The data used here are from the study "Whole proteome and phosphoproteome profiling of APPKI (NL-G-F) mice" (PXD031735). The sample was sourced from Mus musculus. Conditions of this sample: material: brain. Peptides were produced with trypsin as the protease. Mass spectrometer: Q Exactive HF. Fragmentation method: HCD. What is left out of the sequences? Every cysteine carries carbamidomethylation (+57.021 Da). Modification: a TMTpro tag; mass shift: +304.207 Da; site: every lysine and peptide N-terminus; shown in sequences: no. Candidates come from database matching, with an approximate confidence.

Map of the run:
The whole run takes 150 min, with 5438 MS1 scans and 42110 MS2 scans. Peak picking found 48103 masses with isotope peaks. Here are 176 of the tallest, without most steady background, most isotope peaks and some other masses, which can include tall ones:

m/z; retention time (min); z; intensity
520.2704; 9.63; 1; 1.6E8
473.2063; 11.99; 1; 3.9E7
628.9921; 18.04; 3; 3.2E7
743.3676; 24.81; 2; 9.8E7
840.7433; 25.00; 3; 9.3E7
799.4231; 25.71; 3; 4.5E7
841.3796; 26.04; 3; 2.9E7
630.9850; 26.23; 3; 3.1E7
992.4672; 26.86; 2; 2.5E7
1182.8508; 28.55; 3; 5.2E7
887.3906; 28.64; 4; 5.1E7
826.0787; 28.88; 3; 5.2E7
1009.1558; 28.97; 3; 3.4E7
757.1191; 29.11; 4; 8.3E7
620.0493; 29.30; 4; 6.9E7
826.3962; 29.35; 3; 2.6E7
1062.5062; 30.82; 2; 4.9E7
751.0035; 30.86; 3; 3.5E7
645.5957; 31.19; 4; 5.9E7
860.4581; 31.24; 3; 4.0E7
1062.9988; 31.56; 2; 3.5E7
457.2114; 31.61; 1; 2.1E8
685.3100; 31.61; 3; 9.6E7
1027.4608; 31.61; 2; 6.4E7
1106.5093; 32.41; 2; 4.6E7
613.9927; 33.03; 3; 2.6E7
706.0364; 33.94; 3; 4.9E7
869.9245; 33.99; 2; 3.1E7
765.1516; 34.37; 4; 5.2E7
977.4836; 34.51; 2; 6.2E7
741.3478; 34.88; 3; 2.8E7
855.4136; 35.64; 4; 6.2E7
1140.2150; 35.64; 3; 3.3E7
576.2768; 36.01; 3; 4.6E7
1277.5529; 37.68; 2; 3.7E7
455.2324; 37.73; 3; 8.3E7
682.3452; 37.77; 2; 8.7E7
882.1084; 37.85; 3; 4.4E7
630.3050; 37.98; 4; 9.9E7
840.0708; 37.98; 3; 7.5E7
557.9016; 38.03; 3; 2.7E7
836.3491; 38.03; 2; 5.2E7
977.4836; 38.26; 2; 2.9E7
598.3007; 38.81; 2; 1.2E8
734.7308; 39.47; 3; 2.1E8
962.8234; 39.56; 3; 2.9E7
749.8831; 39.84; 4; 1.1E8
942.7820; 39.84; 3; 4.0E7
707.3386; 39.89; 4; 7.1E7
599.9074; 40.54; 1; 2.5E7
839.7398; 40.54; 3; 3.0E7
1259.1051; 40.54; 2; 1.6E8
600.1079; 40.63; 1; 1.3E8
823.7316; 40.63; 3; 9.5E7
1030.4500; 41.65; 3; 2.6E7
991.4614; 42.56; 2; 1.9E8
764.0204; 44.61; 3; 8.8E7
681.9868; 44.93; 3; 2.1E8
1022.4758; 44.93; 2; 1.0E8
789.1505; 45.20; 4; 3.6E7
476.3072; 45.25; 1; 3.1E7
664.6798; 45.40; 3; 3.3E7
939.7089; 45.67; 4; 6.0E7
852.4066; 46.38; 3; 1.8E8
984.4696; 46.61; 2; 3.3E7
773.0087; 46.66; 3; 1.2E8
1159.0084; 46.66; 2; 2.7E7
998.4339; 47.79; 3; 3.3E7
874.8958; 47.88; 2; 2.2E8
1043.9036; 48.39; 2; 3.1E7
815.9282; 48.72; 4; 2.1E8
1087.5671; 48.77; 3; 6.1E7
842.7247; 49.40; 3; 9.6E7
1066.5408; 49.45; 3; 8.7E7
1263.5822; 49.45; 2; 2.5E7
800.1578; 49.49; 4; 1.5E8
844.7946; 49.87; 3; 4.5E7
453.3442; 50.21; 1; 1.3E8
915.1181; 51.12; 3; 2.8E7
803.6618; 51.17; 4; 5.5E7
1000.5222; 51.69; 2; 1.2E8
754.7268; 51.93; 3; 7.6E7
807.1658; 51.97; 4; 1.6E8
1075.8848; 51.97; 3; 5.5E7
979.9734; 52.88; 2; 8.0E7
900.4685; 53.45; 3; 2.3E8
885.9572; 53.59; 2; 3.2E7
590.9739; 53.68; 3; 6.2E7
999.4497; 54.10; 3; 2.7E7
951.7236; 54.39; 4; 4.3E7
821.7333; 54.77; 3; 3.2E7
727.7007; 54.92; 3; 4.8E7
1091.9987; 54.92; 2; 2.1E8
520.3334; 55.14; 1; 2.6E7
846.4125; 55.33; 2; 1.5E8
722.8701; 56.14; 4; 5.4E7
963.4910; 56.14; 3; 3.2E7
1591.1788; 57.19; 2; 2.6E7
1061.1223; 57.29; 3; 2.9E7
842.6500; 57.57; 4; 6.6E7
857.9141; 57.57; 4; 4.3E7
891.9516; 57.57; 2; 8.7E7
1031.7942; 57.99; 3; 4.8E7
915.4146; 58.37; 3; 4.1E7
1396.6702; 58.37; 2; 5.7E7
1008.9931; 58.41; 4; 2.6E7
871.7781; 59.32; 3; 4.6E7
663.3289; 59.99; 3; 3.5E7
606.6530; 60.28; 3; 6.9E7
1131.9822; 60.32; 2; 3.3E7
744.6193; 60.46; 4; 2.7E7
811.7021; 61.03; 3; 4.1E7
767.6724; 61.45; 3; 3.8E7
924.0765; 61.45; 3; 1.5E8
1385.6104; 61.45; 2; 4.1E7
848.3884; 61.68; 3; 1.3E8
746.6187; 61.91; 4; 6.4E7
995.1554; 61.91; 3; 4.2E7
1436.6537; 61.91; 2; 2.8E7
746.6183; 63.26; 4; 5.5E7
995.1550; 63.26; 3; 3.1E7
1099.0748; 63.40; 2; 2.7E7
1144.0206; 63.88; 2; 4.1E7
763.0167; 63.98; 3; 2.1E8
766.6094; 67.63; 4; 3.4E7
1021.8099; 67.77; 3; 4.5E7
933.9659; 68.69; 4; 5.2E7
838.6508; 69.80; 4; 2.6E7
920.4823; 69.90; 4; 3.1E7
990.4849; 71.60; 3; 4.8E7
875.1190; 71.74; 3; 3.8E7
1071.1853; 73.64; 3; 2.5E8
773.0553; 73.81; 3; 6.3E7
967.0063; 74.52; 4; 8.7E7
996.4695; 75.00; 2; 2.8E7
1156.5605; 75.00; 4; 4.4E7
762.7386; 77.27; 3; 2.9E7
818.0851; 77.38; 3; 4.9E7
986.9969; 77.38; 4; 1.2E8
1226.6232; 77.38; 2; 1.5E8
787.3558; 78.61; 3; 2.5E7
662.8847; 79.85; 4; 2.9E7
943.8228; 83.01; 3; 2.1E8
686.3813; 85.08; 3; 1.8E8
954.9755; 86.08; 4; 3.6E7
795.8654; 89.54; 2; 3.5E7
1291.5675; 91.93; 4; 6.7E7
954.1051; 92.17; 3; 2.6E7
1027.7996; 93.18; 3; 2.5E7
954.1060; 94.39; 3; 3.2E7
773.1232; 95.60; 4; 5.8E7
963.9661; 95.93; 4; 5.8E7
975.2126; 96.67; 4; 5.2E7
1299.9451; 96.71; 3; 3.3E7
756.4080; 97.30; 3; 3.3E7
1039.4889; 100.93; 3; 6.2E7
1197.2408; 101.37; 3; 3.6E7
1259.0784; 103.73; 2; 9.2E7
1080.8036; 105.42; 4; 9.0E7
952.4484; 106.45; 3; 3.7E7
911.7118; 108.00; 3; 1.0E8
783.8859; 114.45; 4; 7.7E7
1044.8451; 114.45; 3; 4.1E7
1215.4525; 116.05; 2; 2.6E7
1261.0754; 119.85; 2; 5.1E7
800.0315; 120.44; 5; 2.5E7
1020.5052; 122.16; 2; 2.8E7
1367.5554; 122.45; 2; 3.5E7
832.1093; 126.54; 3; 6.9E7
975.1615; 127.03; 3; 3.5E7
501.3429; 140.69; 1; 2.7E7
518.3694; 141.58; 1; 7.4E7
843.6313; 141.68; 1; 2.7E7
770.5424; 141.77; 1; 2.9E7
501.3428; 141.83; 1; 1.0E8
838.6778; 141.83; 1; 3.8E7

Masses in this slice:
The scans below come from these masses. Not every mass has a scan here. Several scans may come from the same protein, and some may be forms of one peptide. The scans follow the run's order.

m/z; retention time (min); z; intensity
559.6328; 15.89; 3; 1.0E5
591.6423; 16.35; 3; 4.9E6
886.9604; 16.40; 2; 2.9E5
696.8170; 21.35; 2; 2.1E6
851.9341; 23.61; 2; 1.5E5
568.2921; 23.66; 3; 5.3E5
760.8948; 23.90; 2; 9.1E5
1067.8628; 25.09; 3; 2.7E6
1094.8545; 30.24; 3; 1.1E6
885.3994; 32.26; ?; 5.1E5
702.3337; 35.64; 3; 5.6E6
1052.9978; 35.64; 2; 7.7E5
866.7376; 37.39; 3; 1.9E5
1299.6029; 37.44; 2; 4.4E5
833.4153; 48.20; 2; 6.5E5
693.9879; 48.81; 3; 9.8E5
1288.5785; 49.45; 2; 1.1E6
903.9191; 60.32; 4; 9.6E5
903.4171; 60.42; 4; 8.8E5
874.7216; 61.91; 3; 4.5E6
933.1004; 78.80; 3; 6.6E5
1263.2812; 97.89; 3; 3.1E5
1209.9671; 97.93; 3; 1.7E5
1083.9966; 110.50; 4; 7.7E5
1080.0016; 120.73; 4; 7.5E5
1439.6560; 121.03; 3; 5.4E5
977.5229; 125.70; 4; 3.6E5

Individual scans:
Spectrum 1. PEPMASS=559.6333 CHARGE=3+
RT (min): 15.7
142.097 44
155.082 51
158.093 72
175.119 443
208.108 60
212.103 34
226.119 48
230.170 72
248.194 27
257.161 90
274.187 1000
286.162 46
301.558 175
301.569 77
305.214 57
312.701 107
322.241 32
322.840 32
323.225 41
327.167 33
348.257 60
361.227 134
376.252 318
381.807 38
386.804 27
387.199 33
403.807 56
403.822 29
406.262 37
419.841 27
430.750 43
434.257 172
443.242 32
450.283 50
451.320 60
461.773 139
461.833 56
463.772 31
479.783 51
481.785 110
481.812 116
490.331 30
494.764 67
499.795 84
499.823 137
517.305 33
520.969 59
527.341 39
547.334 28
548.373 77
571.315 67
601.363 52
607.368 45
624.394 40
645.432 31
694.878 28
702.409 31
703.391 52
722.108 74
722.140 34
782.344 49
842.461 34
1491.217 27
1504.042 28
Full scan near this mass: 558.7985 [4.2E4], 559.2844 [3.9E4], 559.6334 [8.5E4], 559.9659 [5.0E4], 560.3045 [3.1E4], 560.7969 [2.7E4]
Best candidate: APQTSS[Phospho]PPPVRR, 70% / APQTS[Phospho]SPPPVRR, 25%
Source protein: Serine/arginine repetitive matrix protein 1 (Srrm1, Q52KI8)
Peak annotations under the best match:
175.12,y1 +R
527.34,y4 +PVR
624.39,y5 +P
312.70,y5++
361.23,y6++ +P
376.25,b1 +A
601.36,b3 +PQ
702.41,b4 +T
158.09,y1-NH3
607.37,y5-NH3
348.26,a1
327.17,int(PQT)
450.28,int(PPVR)
547.33,int(PPPVR)
305.21,intact tag

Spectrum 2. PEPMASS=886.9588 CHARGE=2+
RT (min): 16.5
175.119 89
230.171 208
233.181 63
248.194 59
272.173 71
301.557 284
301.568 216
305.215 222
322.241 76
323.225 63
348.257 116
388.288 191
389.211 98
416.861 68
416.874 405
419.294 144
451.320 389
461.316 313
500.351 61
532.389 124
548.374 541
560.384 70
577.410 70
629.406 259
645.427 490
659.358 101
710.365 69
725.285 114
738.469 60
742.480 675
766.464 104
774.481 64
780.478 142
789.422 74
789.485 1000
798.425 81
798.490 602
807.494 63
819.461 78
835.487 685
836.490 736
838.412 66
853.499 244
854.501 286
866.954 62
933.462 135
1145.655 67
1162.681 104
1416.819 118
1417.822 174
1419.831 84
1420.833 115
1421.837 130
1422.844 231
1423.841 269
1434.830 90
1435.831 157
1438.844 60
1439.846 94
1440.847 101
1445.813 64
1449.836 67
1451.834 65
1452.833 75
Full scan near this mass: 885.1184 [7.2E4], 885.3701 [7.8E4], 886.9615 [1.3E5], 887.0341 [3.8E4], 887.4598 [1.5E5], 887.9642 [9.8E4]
Best candidate: RVS[Phospho]HS[Phospho]PPPK, 99%
Source protein: Serine/arginine repetitive matrix protein 1 (Srrm1, Q52KI8)
Peak annotations:
451.32,y1 +K
548.37,y2 +P
645.43,y3 +P
742.48,y4 +P
461.32,b1 +R
560.38,b2 +V
629.41,b3-H3PO4
766.46,b4-H3PO4
933.46,b5-H3PO4
532.39,a2
305.22,intact tag

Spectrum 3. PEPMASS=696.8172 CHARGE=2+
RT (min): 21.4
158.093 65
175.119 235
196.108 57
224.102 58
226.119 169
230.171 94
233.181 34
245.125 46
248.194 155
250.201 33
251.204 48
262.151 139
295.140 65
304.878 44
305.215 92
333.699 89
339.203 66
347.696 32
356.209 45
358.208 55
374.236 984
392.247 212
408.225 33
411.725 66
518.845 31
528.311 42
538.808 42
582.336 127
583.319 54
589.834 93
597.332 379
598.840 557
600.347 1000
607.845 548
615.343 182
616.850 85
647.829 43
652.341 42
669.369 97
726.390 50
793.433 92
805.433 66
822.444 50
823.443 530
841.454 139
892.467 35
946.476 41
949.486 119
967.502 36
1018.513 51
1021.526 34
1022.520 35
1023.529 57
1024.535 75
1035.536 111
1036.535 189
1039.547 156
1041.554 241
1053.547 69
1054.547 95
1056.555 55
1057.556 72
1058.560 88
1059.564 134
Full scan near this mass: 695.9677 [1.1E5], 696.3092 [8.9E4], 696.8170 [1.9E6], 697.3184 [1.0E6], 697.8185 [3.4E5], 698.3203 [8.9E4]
Best candidate: S[Phospho]PGS[Phospho]PQLSR, 99%
Source protein: Synapsin-3 (Syn3, Q8JZP2)
Peak annotations:
175.12,y1 +R
262.15,y2 +S
600.35,y5 +PQL
158.09,y1-NH3
245.13,y2-NH3
358.21,y3-NH3
582.34,y5-H2O
583.32,y5-NH3
669.37,y6-H3PO4
726.39,y7-H3PO4
823.44,y8-H3PO4
528.31,b3-H3PO4
647.83,prec-H3PO4++
339.20,int(PQL)
305.22,intact tag

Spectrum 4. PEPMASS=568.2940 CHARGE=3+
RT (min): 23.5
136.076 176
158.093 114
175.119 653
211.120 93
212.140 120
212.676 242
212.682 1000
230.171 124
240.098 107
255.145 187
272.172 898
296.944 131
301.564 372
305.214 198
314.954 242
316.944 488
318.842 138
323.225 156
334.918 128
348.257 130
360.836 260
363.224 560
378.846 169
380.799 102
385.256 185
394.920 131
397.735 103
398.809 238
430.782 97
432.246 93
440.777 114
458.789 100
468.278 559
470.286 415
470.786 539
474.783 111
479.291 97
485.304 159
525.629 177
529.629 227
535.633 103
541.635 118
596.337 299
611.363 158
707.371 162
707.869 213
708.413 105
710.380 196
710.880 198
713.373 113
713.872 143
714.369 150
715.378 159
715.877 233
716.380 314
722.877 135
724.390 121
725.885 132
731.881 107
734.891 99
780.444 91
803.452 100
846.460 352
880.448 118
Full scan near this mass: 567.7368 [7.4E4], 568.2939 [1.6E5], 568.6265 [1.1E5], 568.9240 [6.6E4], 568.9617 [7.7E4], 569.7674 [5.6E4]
Best candidate: YQQSS[Phospho]PSRLPR, 95%
Source protein: RIKEN cDNA D430041D05 gene (D430041D05Rik, A0A2R8VKG2)
Peak annotations:
175.12,y1 +R
272.17,y2 +P
385.26,y3 +L
363.22,y6++ +PSR
468.28,b1 +Y
596.34,b2 +Q
724.39,b3 +Q
158.09,y1-NH3
255.15,y2-NH3
611.36,y5-NH3
708.41,y6-NH3
397.74,y7-H3PO4++
707.37,b3-NH3
880.45,b5-H3PO4
535.63,prec-H3PO4+++
136.08,Y immonium
305.21,intact tag

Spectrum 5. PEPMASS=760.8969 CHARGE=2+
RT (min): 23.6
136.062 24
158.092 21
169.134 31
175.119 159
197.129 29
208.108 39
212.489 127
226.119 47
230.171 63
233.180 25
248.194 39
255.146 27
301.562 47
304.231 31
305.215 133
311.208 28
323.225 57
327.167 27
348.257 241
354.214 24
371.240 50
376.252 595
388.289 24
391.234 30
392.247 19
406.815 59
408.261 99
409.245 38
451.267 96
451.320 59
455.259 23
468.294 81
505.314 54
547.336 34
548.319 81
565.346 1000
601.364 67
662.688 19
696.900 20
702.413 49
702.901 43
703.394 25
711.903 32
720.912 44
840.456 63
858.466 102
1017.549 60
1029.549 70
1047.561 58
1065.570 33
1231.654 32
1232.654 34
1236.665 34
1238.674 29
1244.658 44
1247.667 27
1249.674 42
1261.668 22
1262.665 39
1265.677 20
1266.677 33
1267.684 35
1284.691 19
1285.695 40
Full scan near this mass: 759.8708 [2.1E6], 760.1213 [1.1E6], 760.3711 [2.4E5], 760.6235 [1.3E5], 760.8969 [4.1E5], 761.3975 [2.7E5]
Best candidate: APQTSS[Phospho]PPPVR, 90% / APQTS[Phospho]SPPPVR, 10%
Source protein: Serine/arginine repetitive matrix protein 1 (Srrm1, Q52KI8)
Peak annotations under the best match:
175.12,y1 +R
371.24,y3 +PV
468.29,y4 +P
565.35,y5 +P
376.25,b1 +A
601.36,b3 +PQ
702.41,b4 +T
158.09,y1-NH3
354.21,y3-NH3
451.27,y4-NH3
548.32,y5-NH3
1047.56,y10-H3PO4
858.47,b6-H3PO4
348.26,a1
711.90,prec-H3PO4++
169.13,int(PV-CO)
197.13,int(PV)
226.12,int(PQ)
327.17,int(PQT)
391.23,int(PPPV)
305.22,intact tag

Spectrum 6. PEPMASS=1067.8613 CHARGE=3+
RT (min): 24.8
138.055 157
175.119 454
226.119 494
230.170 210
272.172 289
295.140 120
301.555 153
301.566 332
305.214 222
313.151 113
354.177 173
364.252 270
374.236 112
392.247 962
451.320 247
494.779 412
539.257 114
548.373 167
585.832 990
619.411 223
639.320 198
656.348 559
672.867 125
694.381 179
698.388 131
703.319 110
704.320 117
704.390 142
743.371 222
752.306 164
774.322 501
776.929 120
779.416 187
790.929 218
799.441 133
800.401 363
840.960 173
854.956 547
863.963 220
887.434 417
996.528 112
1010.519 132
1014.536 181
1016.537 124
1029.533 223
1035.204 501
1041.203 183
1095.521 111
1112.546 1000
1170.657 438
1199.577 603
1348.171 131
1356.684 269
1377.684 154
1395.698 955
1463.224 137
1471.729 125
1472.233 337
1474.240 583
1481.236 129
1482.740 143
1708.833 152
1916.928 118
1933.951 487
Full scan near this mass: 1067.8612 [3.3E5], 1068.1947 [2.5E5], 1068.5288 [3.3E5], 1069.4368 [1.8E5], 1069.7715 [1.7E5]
Best candidate: SPSQQRLS[Phospho]PQGQQPVSPQSGSPQQQR, 99%
Source protein: Synapsin-3 (Syn3, Q8JZP2)
Peak annotations:
175.12,y1 +R
656.35,y5
800.40,y7 +GS
887.43,y8 +S
1112.55,y10 +PQ
1199.58,y11 +S
1395.70,y13 +PV
1708.83,y16 +GQQ
1933.95,y18 +PQ
392.25,b1 +S
704.39,b4 +PSQ
494.78,b6++ +QR
639.32,y5-NH3
1095.52,y10-NH3
1377.68,y13-H2O
1916.93,y18-NH3
1356.68,y25-H3PO4++
1170.66,b8-H3PO4
585.83,b8-H3PO4++
698.39,b10-H3PO4++
790.93,b12-H3PO4++
854.96,b13-H3PO4++
996.53,b16-H3PO4++
364.25,a1
1035.20,prec-H3PO4+++
226.12,int(PQ)
295.14,int(PSQ-H2O)
313.15,int(PSQ)
354.18,int(QQP)
539.26,int(PQGQQ)
305.21,intact tag

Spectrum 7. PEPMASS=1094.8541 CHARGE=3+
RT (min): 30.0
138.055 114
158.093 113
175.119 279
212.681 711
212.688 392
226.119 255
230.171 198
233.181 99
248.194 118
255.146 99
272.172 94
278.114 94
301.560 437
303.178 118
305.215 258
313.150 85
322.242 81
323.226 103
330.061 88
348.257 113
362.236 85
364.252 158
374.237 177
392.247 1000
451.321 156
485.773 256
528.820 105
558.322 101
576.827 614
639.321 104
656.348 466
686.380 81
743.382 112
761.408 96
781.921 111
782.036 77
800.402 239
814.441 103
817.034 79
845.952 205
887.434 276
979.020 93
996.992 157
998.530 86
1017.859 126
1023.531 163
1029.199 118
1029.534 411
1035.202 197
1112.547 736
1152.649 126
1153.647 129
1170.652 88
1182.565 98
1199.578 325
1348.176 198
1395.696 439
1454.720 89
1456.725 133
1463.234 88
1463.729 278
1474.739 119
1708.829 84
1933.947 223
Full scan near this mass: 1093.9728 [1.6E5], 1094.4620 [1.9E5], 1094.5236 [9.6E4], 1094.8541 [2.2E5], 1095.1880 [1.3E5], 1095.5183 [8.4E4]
Best candidate: SPS[Phospho]QQRLS[Phospho]PQGQQPVSPQSGSPQQQR selected as M+1, 60% / S[Phospho]PSQQRLS[Phospho]PQGQQPVSPQSGSPQQQR selected as M+1, 35%
Source protein: Synapsin-3 (Syn3, Q8JZP2)
Peak annotations under the best match:
175.12,y1 +R
303.18,y2 +Q
656.35,y5 +PQQ
743.38,y6 +S
800.40,y7 +G
887.43,y8 +S
1112.55,y10 +PQ
1199.58,y11 +S
1395.70,y13 +PV
1708.83,y16 +GQQ
1933.95,y18 +PQ
392.25,b1 +S
158.09,y1-NH3
639.32,y5-NH3
558.32,b3-H3PO4
686.38,b4-H3PO4
814.44,b5-H3PO4
485.77,b6-H3PO4++
364.25,a1
226.12,int(PQ)
313.15,int(SPQ)
305.22,intact tag

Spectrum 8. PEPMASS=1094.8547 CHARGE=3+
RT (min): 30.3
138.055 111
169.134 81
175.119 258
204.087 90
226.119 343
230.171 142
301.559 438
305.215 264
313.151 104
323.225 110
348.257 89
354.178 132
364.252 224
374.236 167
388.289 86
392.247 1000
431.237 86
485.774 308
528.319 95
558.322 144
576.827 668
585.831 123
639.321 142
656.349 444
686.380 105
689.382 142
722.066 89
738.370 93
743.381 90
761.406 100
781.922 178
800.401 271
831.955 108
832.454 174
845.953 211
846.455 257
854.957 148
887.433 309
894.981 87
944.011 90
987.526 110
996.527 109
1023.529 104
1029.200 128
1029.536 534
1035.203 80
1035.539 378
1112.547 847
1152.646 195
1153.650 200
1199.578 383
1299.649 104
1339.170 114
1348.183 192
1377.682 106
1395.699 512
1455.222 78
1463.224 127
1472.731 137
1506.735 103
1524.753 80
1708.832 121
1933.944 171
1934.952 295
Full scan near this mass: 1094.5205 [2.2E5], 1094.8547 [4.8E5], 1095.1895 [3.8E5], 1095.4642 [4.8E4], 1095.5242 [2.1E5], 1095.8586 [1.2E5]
Best candidate: SPS[Phospho]QQRLS[Phospho]PQGQQPVSPQSGSPQQQR selected as M+1, 65% / S[Phospho]PSQQRLS[Phospho]PQGQQPVSPQSGSPQQQR selected as M+1, 30%
Source protein: Synapsin-3 (Syn3, Q8JZP2)
Peak annotations under the best match:
175.12,y1 +R
431.24,y3 +QQ
656.35,y5 +PQ
743.38,y6 +S
800.40,y7 +G
887.43,y8 +S
1112.55,y10 +PQ
1199.58,y11 +S
1395.70,y13 +PV
1708.83,y16 +GQQ
1933.94,y18 +PQ
392.25,b1 +S
639.32,y5-NH3
1377.68,y13-H2O
1506.74,y14-NH3
558.32,b3-H3PO4
686.38,b4-H3PO4
485.77,b6-H3PO4++
738.37,b10-H3PO4++
364.25,a1
226.12,int(PQ)
313.15,int(SPQ)
354.18,int(QQP)
305.22,intact tag
1934.95,y18 13C

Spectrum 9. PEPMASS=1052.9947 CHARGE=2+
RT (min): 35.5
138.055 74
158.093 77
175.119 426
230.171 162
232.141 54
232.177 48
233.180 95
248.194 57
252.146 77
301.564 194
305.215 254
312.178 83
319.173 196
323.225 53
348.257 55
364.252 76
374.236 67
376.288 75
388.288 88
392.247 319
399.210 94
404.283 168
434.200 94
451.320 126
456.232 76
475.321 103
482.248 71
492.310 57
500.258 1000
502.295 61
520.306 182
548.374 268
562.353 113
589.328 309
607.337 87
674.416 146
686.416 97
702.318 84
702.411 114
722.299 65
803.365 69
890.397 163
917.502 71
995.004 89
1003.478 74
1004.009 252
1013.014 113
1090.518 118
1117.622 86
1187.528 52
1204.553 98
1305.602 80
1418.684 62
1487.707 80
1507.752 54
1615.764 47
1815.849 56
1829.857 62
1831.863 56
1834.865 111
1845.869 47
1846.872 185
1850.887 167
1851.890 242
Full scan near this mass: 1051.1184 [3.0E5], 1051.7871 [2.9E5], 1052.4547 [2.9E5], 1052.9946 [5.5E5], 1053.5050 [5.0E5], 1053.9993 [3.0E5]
Best candidate: SQS[Phospho]LTNSLSTSDTSHR, 95%
Source protein: Synapsin-3 (Syn3, Q8JZP2)
Peak annotations:
175.12,y1 +R
312.18,y2 +H
399.21,y3 +S
500.26,y4 +T
702.32,y6 +SD
803.37,y7 +T
890.40,y8 +S
1003.48,y9 +L
1090.52,y10 +S
1204.55,y11 +N
1305.60,y12 +T
1418.68,y13 +L
392.25,b1 +S
520.31,b2 +Q
158.09,y1-NH3
482.25,y4-H2O
1187.53,y11-NH3
1487.71,y14-H3PO4
1615.76,y15-H3PO4
502.30,b2-H2O
589.33,b3-H3PO4
702.41,b4-H3PO4
917.50,b6-H3PO4
1117.62,b8-H3PO4
1507.75,b12-H3PO4
364.25,a1
492.31,a2
1004.01,prec-H3PO4++
305.22,intact tag

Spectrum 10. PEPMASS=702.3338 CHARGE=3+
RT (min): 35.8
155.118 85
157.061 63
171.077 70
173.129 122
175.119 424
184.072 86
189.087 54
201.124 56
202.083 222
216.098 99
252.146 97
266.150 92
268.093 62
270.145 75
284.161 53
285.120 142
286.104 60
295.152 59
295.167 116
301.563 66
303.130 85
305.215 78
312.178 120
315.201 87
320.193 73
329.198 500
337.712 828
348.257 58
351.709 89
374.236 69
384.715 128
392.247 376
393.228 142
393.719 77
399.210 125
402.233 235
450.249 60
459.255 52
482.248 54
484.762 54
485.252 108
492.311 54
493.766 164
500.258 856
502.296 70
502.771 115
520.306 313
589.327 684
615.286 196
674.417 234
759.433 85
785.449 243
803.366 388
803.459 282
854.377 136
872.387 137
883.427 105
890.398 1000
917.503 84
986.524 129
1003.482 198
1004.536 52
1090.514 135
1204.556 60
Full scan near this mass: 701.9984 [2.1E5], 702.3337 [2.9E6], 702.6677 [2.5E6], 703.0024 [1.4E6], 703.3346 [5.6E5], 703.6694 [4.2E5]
The same neutral mass as scan 9, at another charge and at about the same time. Recurring here: that scan's y2, y3, y4, y7, y8, y9, y10 and y11.
Best candidate: SQS[Phospho]LTNSLSTSDTSHR, 98%
Source protein: Synapsin-3 (Syn3, Q8JZP2)
Peak annotations:
175.12,y1 +R
312.18,y2 +H
399.21,y3 +S
500.26,y4 +T
615.29,y5 +D
803.37,y7 +TS
890.40,y8 +S
1003.48,y9 +L
1090.51,y10 +S
1204.56,y11 +N
392.25,b1 +S
520.31,b2 +Q
295.15,y2-NH3
482.25,y4-H2O
872.39,y8-H2O
502.30,b2-H2O
589.33,b3-H3PO4
803.46,b5-H3PO4
883.43,b5-H2O
917.50,b6-H3PO4
1004.54,b7-H3PO4
492.31,a2
171.08,int(ST-H2O)
173.13,int(SL-CO)
184.07,int(NS-H2O)
189.09,int(ST)
201.12,int(SL)
202.08,int(NS)
216.10,int(TN)
285.12,int(TNS-H2O)
303.13,int(TNS)
305.22,intact tag

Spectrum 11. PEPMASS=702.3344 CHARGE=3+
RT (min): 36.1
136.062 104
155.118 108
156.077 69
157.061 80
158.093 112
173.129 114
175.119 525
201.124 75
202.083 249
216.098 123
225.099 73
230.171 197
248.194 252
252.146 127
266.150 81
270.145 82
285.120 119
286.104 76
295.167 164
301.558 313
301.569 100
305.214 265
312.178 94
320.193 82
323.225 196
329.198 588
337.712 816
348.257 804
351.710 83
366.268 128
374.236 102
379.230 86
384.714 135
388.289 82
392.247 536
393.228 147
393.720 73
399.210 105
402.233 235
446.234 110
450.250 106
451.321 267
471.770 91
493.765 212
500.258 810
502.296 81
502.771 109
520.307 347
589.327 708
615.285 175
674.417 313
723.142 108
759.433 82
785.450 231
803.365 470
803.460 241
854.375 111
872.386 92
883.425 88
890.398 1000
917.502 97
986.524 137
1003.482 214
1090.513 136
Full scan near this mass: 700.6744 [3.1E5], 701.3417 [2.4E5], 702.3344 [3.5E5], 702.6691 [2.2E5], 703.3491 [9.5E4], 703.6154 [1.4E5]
The same precursor as scan 10 and at about the same time. Recurring here: scan 10's y2, y3, y4, y5, y7, y8, y9 and y10.
Best candidate: SQS[Phospho]LTNSLSTSDTSHR, 98%
Source protein: Synapsin-3 (Syn3, Q8JZP2)
Peak annotations:
175.12,y1 +R
312.18,y2 +H
399.21,y3 +S
500.26,y4 +T
615.29,y5 +D
803.37,y7 +TS
890.40,y8 +S
1003.48,y9 +L
1090.51,y10 +S
392.25,b1 +S
520.31,b2 +Q
158.09,y1-NH3
872.39,y8-H2O
502.30,b2-H2O
589.33,b3-H3PO4
803.46,b5-H3PO4
883.43,b5-H2O
917.50,b6-H3PO4
173.13,int(SL-CO)
201.12,int(SL)
202.08,int(NS)
216.10,int(TN)
225.10,int(SH)
305.21,intact tag

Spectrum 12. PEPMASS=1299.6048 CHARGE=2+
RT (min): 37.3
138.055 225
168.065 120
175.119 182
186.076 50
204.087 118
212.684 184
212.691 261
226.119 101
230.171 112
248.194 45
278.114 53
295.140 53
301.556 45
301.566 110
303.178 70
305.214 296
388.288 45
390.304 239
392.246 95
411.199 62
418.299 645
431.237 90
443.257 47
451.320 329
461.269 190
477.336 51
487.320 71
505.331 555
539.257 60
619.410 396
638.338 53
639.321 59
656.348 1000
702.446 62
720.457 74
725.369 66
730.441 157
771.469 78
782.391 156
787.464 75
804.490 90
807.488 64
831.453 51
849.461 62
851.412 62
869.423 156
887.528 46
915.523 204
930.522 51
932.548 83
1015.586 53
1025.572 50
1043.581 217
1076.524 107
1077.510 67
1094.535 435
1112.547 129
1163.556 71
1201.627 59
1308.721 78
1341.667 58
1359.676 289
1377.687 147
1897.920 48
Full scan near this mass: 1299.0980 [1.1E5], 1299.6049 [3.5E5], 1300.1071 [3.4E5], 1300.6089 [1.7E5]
Best candidate: LSPQGQQPVS[Phospho]PQSGS[Phospho]PQQQR, 99%
Source protein: Synapsin-3 (Syn3, Q8JZP2)
Peak annotations:
175.12,y1 +R
303.18,y2 +Q
431.24,y3 +Q
656.35,y5 +PQ
418.30,b1 +L
505.33,b2 +S
730.44,b4 +PQ
787.46,b5 +G
915.52,b6 +Q
1043.58,b7 +Q
639.32,y5-NH3
725.37,y6-H3PO4
782.39,y7-H3PO4
869.42,y8-H3PO4
1094.54,y10-H3PO4
487.32,b2-H2O
1025.57,b7-H2O
1308.72,b10-H3PO4
390.30,a1
477.34,a2
702.45,a4
887.53,a6
1015.59,a7
226.12,int(PQ)
411.20,int(PQGQ)
539.26,int(PQGQQ)
305.21,intact tag

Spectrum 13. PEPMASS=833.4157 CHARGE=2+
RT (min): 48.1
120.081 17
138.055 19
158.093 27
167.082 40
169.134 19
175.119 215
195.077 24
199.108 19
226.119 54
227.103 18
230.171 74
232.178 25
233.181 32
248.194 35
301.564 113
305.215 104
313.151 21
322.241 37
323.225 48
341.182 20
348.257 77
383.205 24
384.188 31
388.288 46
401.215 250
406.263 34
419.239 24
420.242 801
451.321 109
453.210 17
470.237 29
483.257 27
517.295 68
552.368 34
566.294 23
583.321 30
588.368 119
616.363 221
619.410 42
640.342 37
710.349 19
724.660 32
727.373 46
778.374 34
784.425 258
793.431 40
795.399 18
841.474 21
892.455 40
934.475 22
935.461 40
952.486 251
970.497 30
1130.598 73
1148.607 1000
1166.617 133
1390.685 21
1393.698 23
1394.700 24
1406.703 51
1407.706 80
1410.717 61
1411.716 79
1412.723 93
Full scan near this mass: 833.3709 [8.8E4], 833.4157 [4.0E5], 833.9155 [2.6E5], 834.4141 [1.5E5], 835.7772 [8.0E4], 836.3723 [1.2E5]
Best candidate: DPVPQSGLS[Phospho]PER, 99%
Source protein: Probable proton-coupled zinc antiporter SLC30A3 (Slc30a3, P97441)
Peak annotations:
175.12,y1 +R
401.22,y3 +PE
420.24,b1 +D
517.30,b2 +P
616.36,b3 +V
841.47,b5 +PQ
158.09,y1-NH3
383.21,y3-H2O
384.19,y3-NH3
470.24,y4-H3PO4
583.32,y5-H3PO4
640.34,y6-H3PO4
727.37,y7-H3PO4
952.49,y9-H3PO4
1148.61,y11-H3PO4
588.37,a3
784.43,prec-H3PO4++
199.11,int(PE-CO)
226.12,int(PQ)
227.10,int(PE)
313.15,int(PQS)
483.26,int(PQSGL)
566.29,int(PVPQSG)
305.22,intact tag

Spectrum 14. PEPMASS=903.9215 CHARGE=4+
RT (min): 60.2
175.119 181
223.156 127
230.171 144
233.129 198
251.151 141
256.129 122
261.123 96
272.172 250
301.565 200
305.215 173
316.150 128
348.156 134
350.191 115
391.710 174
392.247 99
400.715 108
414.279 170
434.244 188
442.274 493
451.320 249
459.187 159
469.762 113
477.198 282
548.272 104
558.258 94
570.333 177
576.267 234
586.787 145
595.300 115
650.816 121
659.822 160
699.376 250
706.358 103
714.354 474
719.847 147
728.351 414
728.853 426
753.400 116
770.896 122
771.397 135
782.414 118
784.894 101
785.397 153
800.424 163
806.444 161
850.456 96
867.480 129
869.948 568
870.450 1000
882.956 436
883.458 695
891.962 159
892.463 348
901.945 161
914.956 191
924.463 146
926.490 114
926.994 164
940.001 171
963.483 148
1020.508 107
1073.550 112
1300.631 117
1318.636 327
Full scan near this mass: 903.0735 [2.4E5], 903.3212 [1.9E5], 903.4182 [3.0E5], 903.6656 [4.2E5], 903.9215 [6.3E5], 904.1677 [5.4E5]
Best candidate: HQETYGS[Phospho]TQHLPYSEVVTS[Phospho]APGTM[Oxidation]TRPR selected as M+2, 15% / HQETYGS[Phospho]TQHLPYS[Phospho]EVVTSAPGTM[Oxidation]TRPR selected as M+2, 10% / HQETYGS[Phospho]TQHLPYSEVVT[Phospho]SAPGTM[Oxidation]TRPR selected as M+2, 10% / HQETYGS[Phospho]TQHLPYSEVVTSAPGTM[Oxidation]T[Phospho]RPR selected as M+2, 10%
Source protein: RIKEN cDNA D430041D05 gene (D430041D05Rik, A0A2R8VKG2), if the peptide is right
Peak annotations under the best match:
175.12,y1 +R
272.17,y2 +P
442.27,b1 +H
570.33,b2 +Q
699.38,b3 +E
350.19,b3++
800.42,b4 +T
400.72,b4++
963.48,b5 +Y
1020.51,b6 +G
867.48,y8-CH4SO
782.41,b4-H2O
391.71,b4-H2O++
1318.64,b9-H3PO4
659.82,b9-H3PO4++
728.35,b10-H3PO4++
784.89,b11-H3PO4++
914.96,b13-H3PO4++
414.28,a1
256.13,int(PGT)
316.15,int(SEV)
348.16,int(PYS)
477.20,int(PYSE)
576.27,int(PYSEV)
305.22,intact tag
728.85,b10-H3PO4++ 13C
785.40,b11-H3PO4++ 13C

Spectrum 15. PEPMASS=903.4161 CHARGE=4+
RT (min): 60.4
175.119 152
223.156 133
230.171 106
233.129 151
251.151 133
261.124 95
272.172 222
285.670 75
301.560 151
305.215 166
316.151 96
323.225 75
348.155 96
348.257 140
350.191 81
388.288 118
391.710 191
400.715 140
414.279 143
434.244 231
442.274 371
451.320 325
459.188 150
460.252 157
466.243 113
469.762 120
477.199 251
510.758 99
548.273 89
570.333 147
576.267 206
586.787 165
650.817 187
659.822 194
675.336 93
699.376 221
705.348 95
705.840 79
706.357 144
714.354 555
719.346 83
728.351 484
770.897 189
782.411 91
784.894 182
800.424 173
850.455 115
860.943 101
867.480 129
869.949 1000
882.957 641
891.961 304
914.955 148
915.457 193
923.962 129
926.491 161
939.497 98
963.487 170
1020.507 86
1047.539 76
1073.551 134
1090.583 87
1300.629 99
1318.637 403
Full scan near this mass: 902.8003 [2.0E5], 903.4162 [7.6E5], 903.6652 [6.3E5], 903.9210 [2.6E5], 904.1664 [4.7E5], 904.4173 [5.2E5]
Best candidate: HQETYGS[Phospho]TQHLPYSEVVTS[Phospho]APGTM[Oxidation]TRPR, 25% / HQETYGS[Phospho]TQHLPYS[Phospho]EVVTSAPGTM[Oxidation]TRPR, 25% / HQETYGS[Phospho]TQHLPYSEVVT[Phospho]SAPGTM[Oxidation]TRPR, 20% / HQETYGST[Phospho]QHLPYSEVVTS[Phospho]APGTM[Oxidation]TRPR, 10%
Source protein: RIKEN cDNA D430041D05 gene (D430041D05Rik, A0A2R8VKG2), if the peptide is right
Peak annotations under the best match:
175.12,y1 +R
272.17,y2 +P
466.24,y8++
442.27,b1 +H
570.33,b2 +Q
285.67,b2++
699.38,b3 +E
350.19,b3++
800.42,b4 +T
400.72,b4++
963.49,b5 +Y
1020.51,b6 +G
510.76,b6++
867.48,y8-CH4SO
434.24,y8-CH4SO++
923.96,y17-H3PO4++
782.41,b4-H2O
391.71,b4-H2O++
1318.64,b9-H3PO4
659.82,b9-H3PO4++
728.35,b10-H3PO4++
784.89,b11-H3PO4++
914.96,b13-H3PO4++
414.28,a1
316.15,int(SEV)
348.16,int(PYS)
477.20,int(PYSE)
576.27,int(PYSEV)
675.34,int(PYSEVV)
305.22,intact tag
915.46,b13-H3PO4++ 13C

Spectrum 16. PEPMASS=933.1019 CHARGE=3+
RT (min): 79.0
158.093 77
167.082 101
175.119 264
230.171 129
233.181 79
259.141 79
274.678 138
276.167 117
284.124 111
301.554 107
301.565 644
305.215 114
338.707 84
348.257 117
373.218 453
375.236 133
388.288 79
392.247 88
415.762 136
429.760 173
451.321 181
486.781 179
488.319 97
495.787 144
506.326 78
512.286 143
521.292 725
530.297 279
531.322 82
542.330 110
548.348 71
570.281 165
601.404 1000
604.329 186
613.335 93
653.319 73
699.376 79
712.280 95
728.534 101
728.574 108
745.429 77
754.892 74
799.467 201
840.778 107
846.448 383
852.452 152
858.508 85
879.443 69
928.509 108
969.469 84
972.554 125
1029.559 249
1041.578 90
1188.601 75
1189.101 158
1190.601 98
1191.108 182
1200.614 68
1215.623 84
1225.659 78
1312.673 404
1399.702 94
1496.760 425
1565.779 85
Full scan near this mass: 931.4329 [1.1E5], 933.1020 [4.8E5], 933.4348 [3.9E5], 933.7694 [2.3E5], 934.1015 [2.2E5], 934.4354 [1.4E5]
Best candidate: SRQS[Phospho]LNSPSPGET[Phospho]EM[Oxidation]DLLVTR, 60% / SRQS[Phospho]LNS[Phospho]PSPGETEM[Oxidation]DLLVTR, 25% / SRQS[Phospho]LNSPS[Phospho]PGETEM[Oxidation]DLLVTR, 10%
Source protein: RIKEN cDNA D430041D05 gene (D430041D05Rik, A0A2R8VKG2)
Peak annotations under the best match:
175.12,y1 +R
276.17,y2 +T
375.24,y3 +V
488.32,y4 +L
601.40,y5 +L
392.25,b1 +S
548.35,b2 +R
274.68,b2++
338.71,b3++ +Q
158.09,y1-NH3
259.14,y2-NH3
799.47,y7-CH4SO
846.45,y7-NH3
928.51,y8-CH4SO
531.32,b2-NH3
745.43,b4-H3PO4
373.22,b4-H3PO4++
858.51,b5-H3PO4
429.76,b5-H3PO4++
972.55,b6-H3PO4
486.78,b6-H3PO4++
530.30,b7-H3PO4++
570.28,b7-H2O++
699.38,b11-H3PO4++
284.12,int(PGE)
305.22,intact tag

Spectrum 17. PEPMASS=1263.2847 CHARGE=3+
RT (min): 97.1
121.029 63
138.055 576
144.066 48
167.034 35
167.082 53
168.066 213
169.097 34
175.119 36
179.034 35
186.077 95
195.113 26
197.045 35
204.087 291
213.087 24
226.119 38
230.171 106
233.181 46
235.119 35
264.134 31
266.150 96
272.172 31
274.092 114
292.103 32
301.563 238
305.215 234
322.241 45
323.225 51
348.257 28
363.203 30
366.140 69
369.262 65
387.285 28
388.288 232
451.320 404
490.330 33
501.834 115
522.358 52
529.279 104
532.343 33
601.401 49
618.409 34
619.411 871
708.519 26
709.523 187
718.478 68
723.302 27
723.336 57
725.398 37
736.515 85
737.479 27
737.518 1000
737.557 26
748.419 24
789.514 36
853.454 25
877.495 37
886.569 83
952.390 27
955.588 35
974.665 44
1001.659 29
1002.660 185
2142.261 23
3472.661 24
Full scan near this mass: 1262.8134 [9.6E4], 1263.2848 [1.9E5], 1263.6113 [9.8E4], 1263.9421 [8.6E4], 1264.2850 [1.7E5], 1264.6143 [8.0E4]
Best candidate: KPPAPPS[Phospho]PVQS[Phospho]QS[Phospho]PSTNWS[Phospho]PAVPAK, 20% / KPPAPPS[Phospho]PVQSQS[Phospho]PST[Phospho]NWS[Phospho]PAVPAK, 20% / KPPAPPS[Phospho]PVQSQS[Phospho]PS[Phospho]TNWS[Phospho]PAVPAK, 20% / KPPAPPS[Phospho]PVQS[Phospho]QSPS[Phospho]TNWS[Phospho]PAVPAK, 5%
Source protein: Serine/arginine repetitive matrix protein 1 (Srrm1, Q52KI8), if the peptide is right
Peak annotations under the best match:
451.32,y1 +K
522.36,y2 +A
619.41,y3 +P
718.48,y4 +V
789.51,y5 +A
886.57,y6 +P
737.52,b1 +K
369.26,b1++
1002.66,b4 +PPA
501.83,b4++
601.40,y3-H2O
955.59,y7-H3PO4
709.52,a1
974.67,a4
169.10,int(PA)
195.11,int(PP)
266.15,int(PPA)
363.20,int(PPAP)
305.22,intact tag

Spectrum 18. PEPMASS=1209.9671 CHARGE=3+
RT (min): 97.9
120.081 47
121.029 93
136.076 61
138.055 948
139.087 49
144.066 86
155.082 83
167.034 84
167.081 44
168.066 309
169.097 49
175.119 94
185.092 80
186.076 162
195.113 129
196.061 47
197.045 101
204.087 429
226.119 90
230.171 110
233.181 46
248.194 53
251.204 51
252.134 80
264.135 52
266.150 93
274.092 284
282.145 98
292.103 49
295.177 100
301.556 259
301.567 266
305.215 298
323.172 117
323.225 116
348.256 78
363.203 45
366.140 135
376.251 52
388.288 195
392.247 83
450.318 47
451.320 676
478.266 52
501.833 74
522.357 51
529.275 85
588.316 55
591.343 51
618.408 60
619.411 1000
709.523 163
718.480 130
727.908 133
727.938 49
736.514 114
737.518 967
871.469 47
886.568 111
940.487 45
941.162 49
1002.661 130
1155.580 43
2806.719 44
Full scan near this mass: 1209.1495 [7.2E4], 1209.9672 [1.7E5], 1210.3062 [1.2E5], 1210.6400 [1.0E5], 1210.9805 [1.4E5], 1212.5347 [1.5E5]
Best candidate: KPPAPPS[Phospho]PVQSQS[Phospho]PSTNWSPAVPAK, 20% / KPPAPPS[Phospho]PVQSQSPSTNWS[Phospho]PAVPAK, 15% / KPPAPPSPVQSQS[Phospho]PSTNWS[Phospho]PAVPAK, 15% / KPPAPPS[Phospho]PVQS[Phospho]QSPSTNWSPAVPAK, 5%
Source protein: Serine/arginine repetitive matrix protein 1 (Srrm1, Q52KI8), if the peptide is right
Peak annotations under the best match:
451.32,y1 +K
522.36,y2 +A
619.41,y3 +P
718.48,y4 +V
886.57,y6 +PA
737.52,b1 +K
1002.66,b4 +PPA
501.83,b4++
709.52,a1
266.15,int(PPA)
363.20,int(PPAP)
305.22,intact tag

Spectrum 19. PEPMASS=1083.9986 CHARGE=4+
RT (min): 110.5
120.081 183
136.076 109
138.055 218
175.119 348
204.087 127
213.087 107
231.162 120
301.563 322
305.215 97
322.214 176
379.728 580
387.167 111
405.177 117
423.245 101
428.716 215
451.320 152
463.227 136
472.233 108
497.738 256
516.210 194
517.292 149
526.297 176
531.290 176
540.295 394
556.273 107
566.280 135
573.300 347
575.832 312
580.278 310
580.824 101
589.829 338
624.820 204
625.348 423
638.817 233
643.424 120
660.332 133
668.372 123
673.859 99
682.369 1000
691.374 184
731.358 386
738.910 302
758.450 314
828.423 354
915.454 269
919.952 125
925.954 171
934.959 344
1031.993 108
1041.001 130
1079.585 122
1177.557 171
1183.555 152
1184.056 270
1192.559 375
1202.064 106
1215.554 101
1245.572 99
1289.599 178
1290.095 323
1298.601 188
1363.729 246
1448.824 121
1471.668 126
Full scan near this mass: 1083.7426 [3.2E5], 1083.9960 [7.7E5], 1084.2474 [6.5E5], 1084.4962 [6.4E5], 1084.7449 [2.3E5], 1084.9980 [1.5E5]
Best candidate: RLS[Phospho]DSSFVANLPNGYM[Oxidation]PDLQRPESSSS[Phospho]SPASPATER selected as M+2, 35% / RLS[Phospho]DSSFVANLPNGYM[Oxidation]PDLQRPESSS[Phospho]SSPASPATER selected as M+2, 20% / RLS[Phospho]DSSFVANLPNGYM[Oxidation]PDLQRPESS[Phospho]SSSPASPATER selected as M+2, 15% / RLS[Phospho]DSSFVANLPNGYM[Oxidation]PDLQRPES[Phospho]SSSSPASPATER selected as M+2, 15%
Source protein: Synapsin-3 (Syn3, Q8JZP2)
Peak annotations under the best match:
175.12,y1 +R
573.30,y5
660.33,y6 +S
828.42,y8 +PA
915.45,y9 +S
231.16,b1++ +R
428.72,b4++ +LS[Phospho]D
472.23,b5++ +S
1177.56,b7 +SF
638.82,b8++ +V
556.27,y5-NH3
1245.57,y13-H3PO4
1471.67,y15-H3PO4
934.96,y18-H3PO4++
1041.00,y20-H3PO4++
643.42,b3-H3PO4
322.21,b3-H3PO4++
758.45,b4-H3PO4
379.73,b4-H3PO4++
423.25,b5-H3PO4++
463.23,b5-H2O++
1079.59,b7-H3PO4
540.30,b7-H3PO4++
580.28,b7-H2O++
589.83,b8-H3PO4++
625.35,b9-H3PO4++
1363.73,b10-H3PO4
682.37,b10-H3PO4++
738.91,b11-H3PO4++
213.09,int(PD)
120.08,F immonium
136.08,Y immonium
305.22,intact tag

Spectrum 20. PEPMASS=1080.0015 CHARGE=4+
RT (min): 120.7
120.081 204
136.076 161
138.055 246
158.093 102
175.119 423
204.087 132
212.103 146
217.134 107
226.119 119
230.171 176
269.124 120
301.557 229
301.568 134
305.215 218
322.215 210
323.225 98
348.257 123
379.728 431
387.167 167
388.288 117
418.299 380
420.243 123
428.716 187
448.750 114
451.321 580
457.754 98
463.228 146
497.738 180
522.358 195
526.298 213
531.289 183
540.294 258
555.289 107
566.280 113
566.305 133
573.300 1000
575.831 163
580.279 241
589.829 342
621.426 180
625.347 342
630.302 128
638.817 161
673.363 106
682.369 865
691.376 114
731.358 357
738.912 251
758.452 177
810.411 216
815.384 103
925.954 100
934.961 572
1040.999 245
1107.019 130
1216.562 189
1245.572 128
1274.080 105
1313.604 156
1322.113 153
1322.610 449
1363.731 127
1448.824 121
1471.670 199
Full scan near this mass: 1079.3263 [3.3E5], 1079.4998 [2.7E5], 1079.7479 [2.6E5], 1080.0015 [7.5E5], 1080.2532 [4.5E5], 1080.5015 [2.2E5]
Best candidate: RLS[Phospho]DSSFVANLPNGYMPDLQRPESSSSSPAS[Phospho]PATER selected as M+2, 90%
Source protein: Synapsin-3 (Syn3, Q8JZP2)
Peak annotations:
175.12,y1 +R
573.30,y5
428.72,b4++
638.82,b8++
731.36,b10++ +AN
158.09,y1-NH3
555.29,y5-H2O
810.41,y8-H3PO4
1245.57,y13-H3PO4
1471.67,y15-H3PO4
934.96,y18-H3PO4++
1041.00,y20-H3PO4++
1216.56,y23-H3PO4++
1322.11,y25-H3PO4++
322.22,b3-H3PO4++
758.45,b4-H3PO4
379.73,b4-H3PO4++
463.23,b5-H2O++
540.29,b7-H3PO4++
580.28,b7-H2O++
589.83,b8-H3PO4++
630.30,b8-NH3++
625.35,b9-H3PO4++
1363.73,b10-H3PO4
682.37,b10-H3PO4++
738.91,b11-H3PO4++
212.10,int(PN)
269.12,int(PNG)
120.08,F immonium
136.08,Y immonium
305.22,intact tag
1322.61,y25-H3PO4++ 13C

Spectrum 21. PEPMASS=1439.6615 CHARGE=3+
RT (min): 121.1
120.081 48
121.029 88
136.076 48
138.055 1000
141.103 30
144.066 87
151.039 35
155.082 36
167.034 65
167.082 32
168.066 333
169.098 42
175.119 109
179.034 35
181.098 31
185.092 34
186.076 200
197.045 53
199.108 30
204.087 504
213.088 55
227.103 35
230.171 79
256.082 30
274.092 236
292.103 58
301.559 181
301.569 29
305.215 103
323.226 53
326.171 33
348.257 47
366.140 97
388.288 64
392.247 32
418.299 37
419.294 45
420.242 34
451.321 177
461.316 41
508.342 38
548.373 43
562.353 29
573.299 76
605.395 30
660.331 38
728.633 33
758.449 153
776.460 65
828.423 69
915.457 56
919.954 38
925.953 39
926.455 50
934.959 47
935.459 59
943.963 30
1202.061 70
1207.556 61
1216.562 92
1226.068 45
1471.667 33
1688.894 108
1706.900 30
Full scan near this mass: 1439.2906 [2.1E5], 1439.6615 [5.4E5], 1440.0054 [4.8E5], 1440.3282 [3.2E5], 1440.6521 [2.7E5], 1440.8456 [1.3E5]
Best candidate: RLSDS[Phospho]SFVANLPNGYMPDLQRPESSSS[Phospho]SPASPATER selected as M+2, 10% / RLSDSS[Phospho]FVANLPNGYMPDLQRPESSSS[Phospho]SPASPATER selected as M+2, 10% / RLSDS[Phospho]SFVANLPNGYMPDLQRPESS[Phospho]SSSPASPATER selected as M+2, 10% / RLSDS[Phospho]SFVANLPNGYMPDLQRPES[Phospho]SSSSPASPATER selected as M+2, 5%
Source protein: Synapsin-3 (Syn3, Q8JZP2), if the peptide is right
Peak annotations under the best match:
175.12,y1 +R
573.30,y5
660.33,y6 +S
828.42,y8 +PA
915.46,y9 +S
461.32,b1 +R
776.46,b4 +LSD
1471.67,y15-H3PO4
934.96,y18-H3PO4++
1216.56,y23-H3PO4++
758.45,b4-H2O
120.08,F immonium
136.08,Y immonium
305.22,intact tag
935.46,y18-H3PO4++ 13C

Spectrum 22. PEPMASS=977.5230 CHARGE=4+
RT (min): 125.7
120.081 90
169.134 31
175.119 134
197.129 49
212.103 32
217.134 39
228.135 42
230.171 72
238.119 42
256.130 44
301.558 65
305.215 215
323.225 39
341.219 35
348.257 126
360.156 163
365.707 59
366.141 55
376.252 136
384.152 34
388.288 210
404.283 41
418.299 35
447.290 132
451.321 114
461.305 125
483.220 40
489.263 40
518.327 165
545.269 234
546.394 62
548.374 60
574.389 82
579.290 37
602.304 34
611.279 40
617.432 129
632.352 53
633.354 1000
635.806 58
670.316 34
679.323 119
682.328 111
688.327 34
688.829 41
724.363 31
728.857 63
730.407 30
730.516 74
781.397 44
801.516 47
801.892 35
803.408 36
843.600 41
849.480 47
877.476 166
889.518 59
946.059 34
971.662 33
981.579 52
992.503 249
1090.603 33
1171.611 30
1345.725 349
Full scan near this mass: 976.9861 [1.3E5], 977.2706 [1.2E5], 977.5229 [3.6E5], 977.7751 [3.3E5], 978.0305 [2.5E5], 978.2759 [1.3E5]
Best candidate: AAADPFDTS[Phospho]SGSVQLIAIKPSALPVVHPASDR selected as M+1, 30% / AAADPFDTSS[Phospho]GSVQLIAIKPSALPVVHPASDR selected as M+1, 25% / AAADPFDTSSGS[Phospho]VQLIAIKPSALPVVHPASDR selected as M+1, 25% / AAADPFDT[Phospho]SSGSVQLIAIKPSALPVVHPASDR selected as M+1, 10%
Source protein: RIKEN cDNA D430041D05 gene (D430041D05Rik, A0A2R8VKG2)
Peak annotations under the best match:
175.12,y1 +R
545.27,y5
682.33,y6 +H
781.40,y7 +V
489.26,y9++ +PV
1090.60,y10 +L
1345.73,y13 +PSA
889.52,y14++ +K
946.06,y15++ +I
981.58,y16++ +A
376.25,b1 +A
447.29,b2 +A
518.33,b3 +A
633.35,b4 +D
730.41,b5 +P
877.48,b6 +F
992.50,b7 +D
360.16,y3-NH3
348.26,a1
849.48,a6
169.13,int(PV-CO)
197.13,int(PV)
228.14,int(VQ)
238.12,int(PSA-H2O)
256.13,int(PSA)
341.22,int(VQL)
546.39,int(IK)
617.43,int(AIK)
730.52,int(IAIK)
120.08,F immonium
305.22,intact tag

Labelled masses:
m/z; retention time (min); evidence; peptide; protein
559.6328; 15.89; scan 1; APQTSS[Phospho]PPPVRR (site uncertain); Srrm1
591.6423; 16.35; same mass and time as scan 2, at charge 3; RVS[Phospho]HS[Phospho]PPPK; Srrm1
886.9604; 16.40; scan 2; RVS[Phospho]HS[Phospho]PPPK; Srrm1
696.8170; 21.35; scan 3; S[Phospho]PGS[Phospho]PQLSR; Syn3
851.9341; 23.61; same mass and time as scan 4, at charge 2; YQQSS[Phospho]PSRLPR; RIKEN cDNA D430041D05 gene (A0A2R8VKG2)
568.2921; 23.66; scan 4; YQQSS[Phospho]PSRLPR; RIKEN cDNA D430041D05 gene (A0A2R8VKG2)
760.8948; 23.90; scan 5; APQTSS[Phospho]PPPVR (site uncertain); Srrm1
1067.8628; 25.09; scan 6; SPSQQRLS[Phospho]PQGQQPVSPQSGSPQQQR; Syn3
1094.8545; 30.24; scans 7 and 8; SPS[Phospho]QQRLS[Phospho]PQGQQPVSPQSGSPQQQR selected as M+1 (site uncertain); Syn3
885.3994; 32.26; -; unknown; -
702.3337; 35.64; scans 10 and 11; SQS[Phospho]LTNSLSTSDTSHR; Syn3
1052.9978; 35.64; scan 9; SQS[Phospho]LTNSLSTSDTSHR; Syn3
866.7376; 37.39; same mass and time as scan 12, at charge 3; LSPQGQQPVS[Phospho]PQSGS[Phospho]PQQQR; Syn3
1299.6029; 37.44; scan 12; LSPQGQQPVS[Phospho]PQSGS[Phospho]PQQQR; Syn3
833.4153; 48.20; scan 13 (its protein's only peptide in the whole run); DPVPQSGLS[Phospho]PER; Slc30a3 (rests on one peptide)
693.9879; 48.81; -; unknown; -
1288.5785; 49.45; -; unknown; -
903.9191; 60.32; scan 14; HQETYGS[Phospho]TQHLPYSEVVTS[Phospho]APGTM[Oxidation]TRPR selected as M+2 (only a guess); RIKEN cDNA D430041D05 gene (A0A2R8VKG2), if the peptide is right
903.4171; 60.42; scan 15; HQETYGS[Phospho]TQHLPYSEVVTS[Phospho]APGTM[Oxidation]TRPR (only a guess); RIKEN cDNA D430041D05 gene (A0A2R8VKG2), if the peptide is right
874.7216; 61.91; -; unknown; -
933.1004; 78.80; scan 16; SRQS[Phospho]LNSPSPGET[Phospho]EM[Oxidation]DLLVTR (site uncertain); RIKEN cDNA D430041D05 gene (A0A2R8VKG2)
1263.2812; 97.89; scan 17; KPPAPPS[Phospho]PVQS[Phospho]QS[Phospho]PSTNWS[Phospho]PAVPAK (only a guess); Srrm1, if the peptide is right
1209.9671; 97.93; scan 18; KPPAPPS[Phospho]PVQSQS[Phospho]PSTNWSPAVPAK (only a guess); Srrm1, if the peptide is right
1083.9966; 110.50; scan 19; RLS[Phospho]DSSFVANLPNGYM[Oxidation]PDLQRPESSSS[Phospho]SPASPATER selected as M+2 (site uncertain); Syn3
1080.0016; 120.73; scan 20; RLS[Phospho]DSSFVANLPNGYMPDLQRPESSSSSPAS[Phospho]PATER selected as M+2; Syn3
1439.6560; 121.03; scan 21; RLSDS[Phospho]SFVANLPNGYMPDLQRPESSSS[Phospho]SPASPATER selected as M+2 (only a guess); Syn3, if the peptide is right
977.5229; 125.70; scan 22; AAADPFDTS[Phospho]SGSVQLIAIKPSALPVVHPASDR selected as M+1 (site uncertain); RIKEN cDNA D430041D05 gene (A0A2R8VKG2)

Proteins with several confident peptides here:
- Scans 1, 2 and 5: 3 peptides of Serine/arginine repetitive matrix protein 1 (Srrm1, Q52KI8). These scans cover residues 653-661 and 709-720 of its 946 residues. Scans 17 and 18 may belong here too.
- Scans 3, 6, 7, 8, 9, 10, 11, 12, 19 and 20: 5 peptides of Synapsin-3 (Syn3, Q8JZP2). These scans cover residues 7-42, 454-488 and 538-553 of its 579 residues. Scan 21 may belong here too.
- Scans 4, 16 and 22: 3 peptides of RIKEN cDNA D430041D05 gene (D430041D05Rik, A0A2R8VKG2). These scans cover residues 1599-1630, 1723-1743 and 2021-2031 of its 2099 residues. Scans 14 and 15 may belong here too.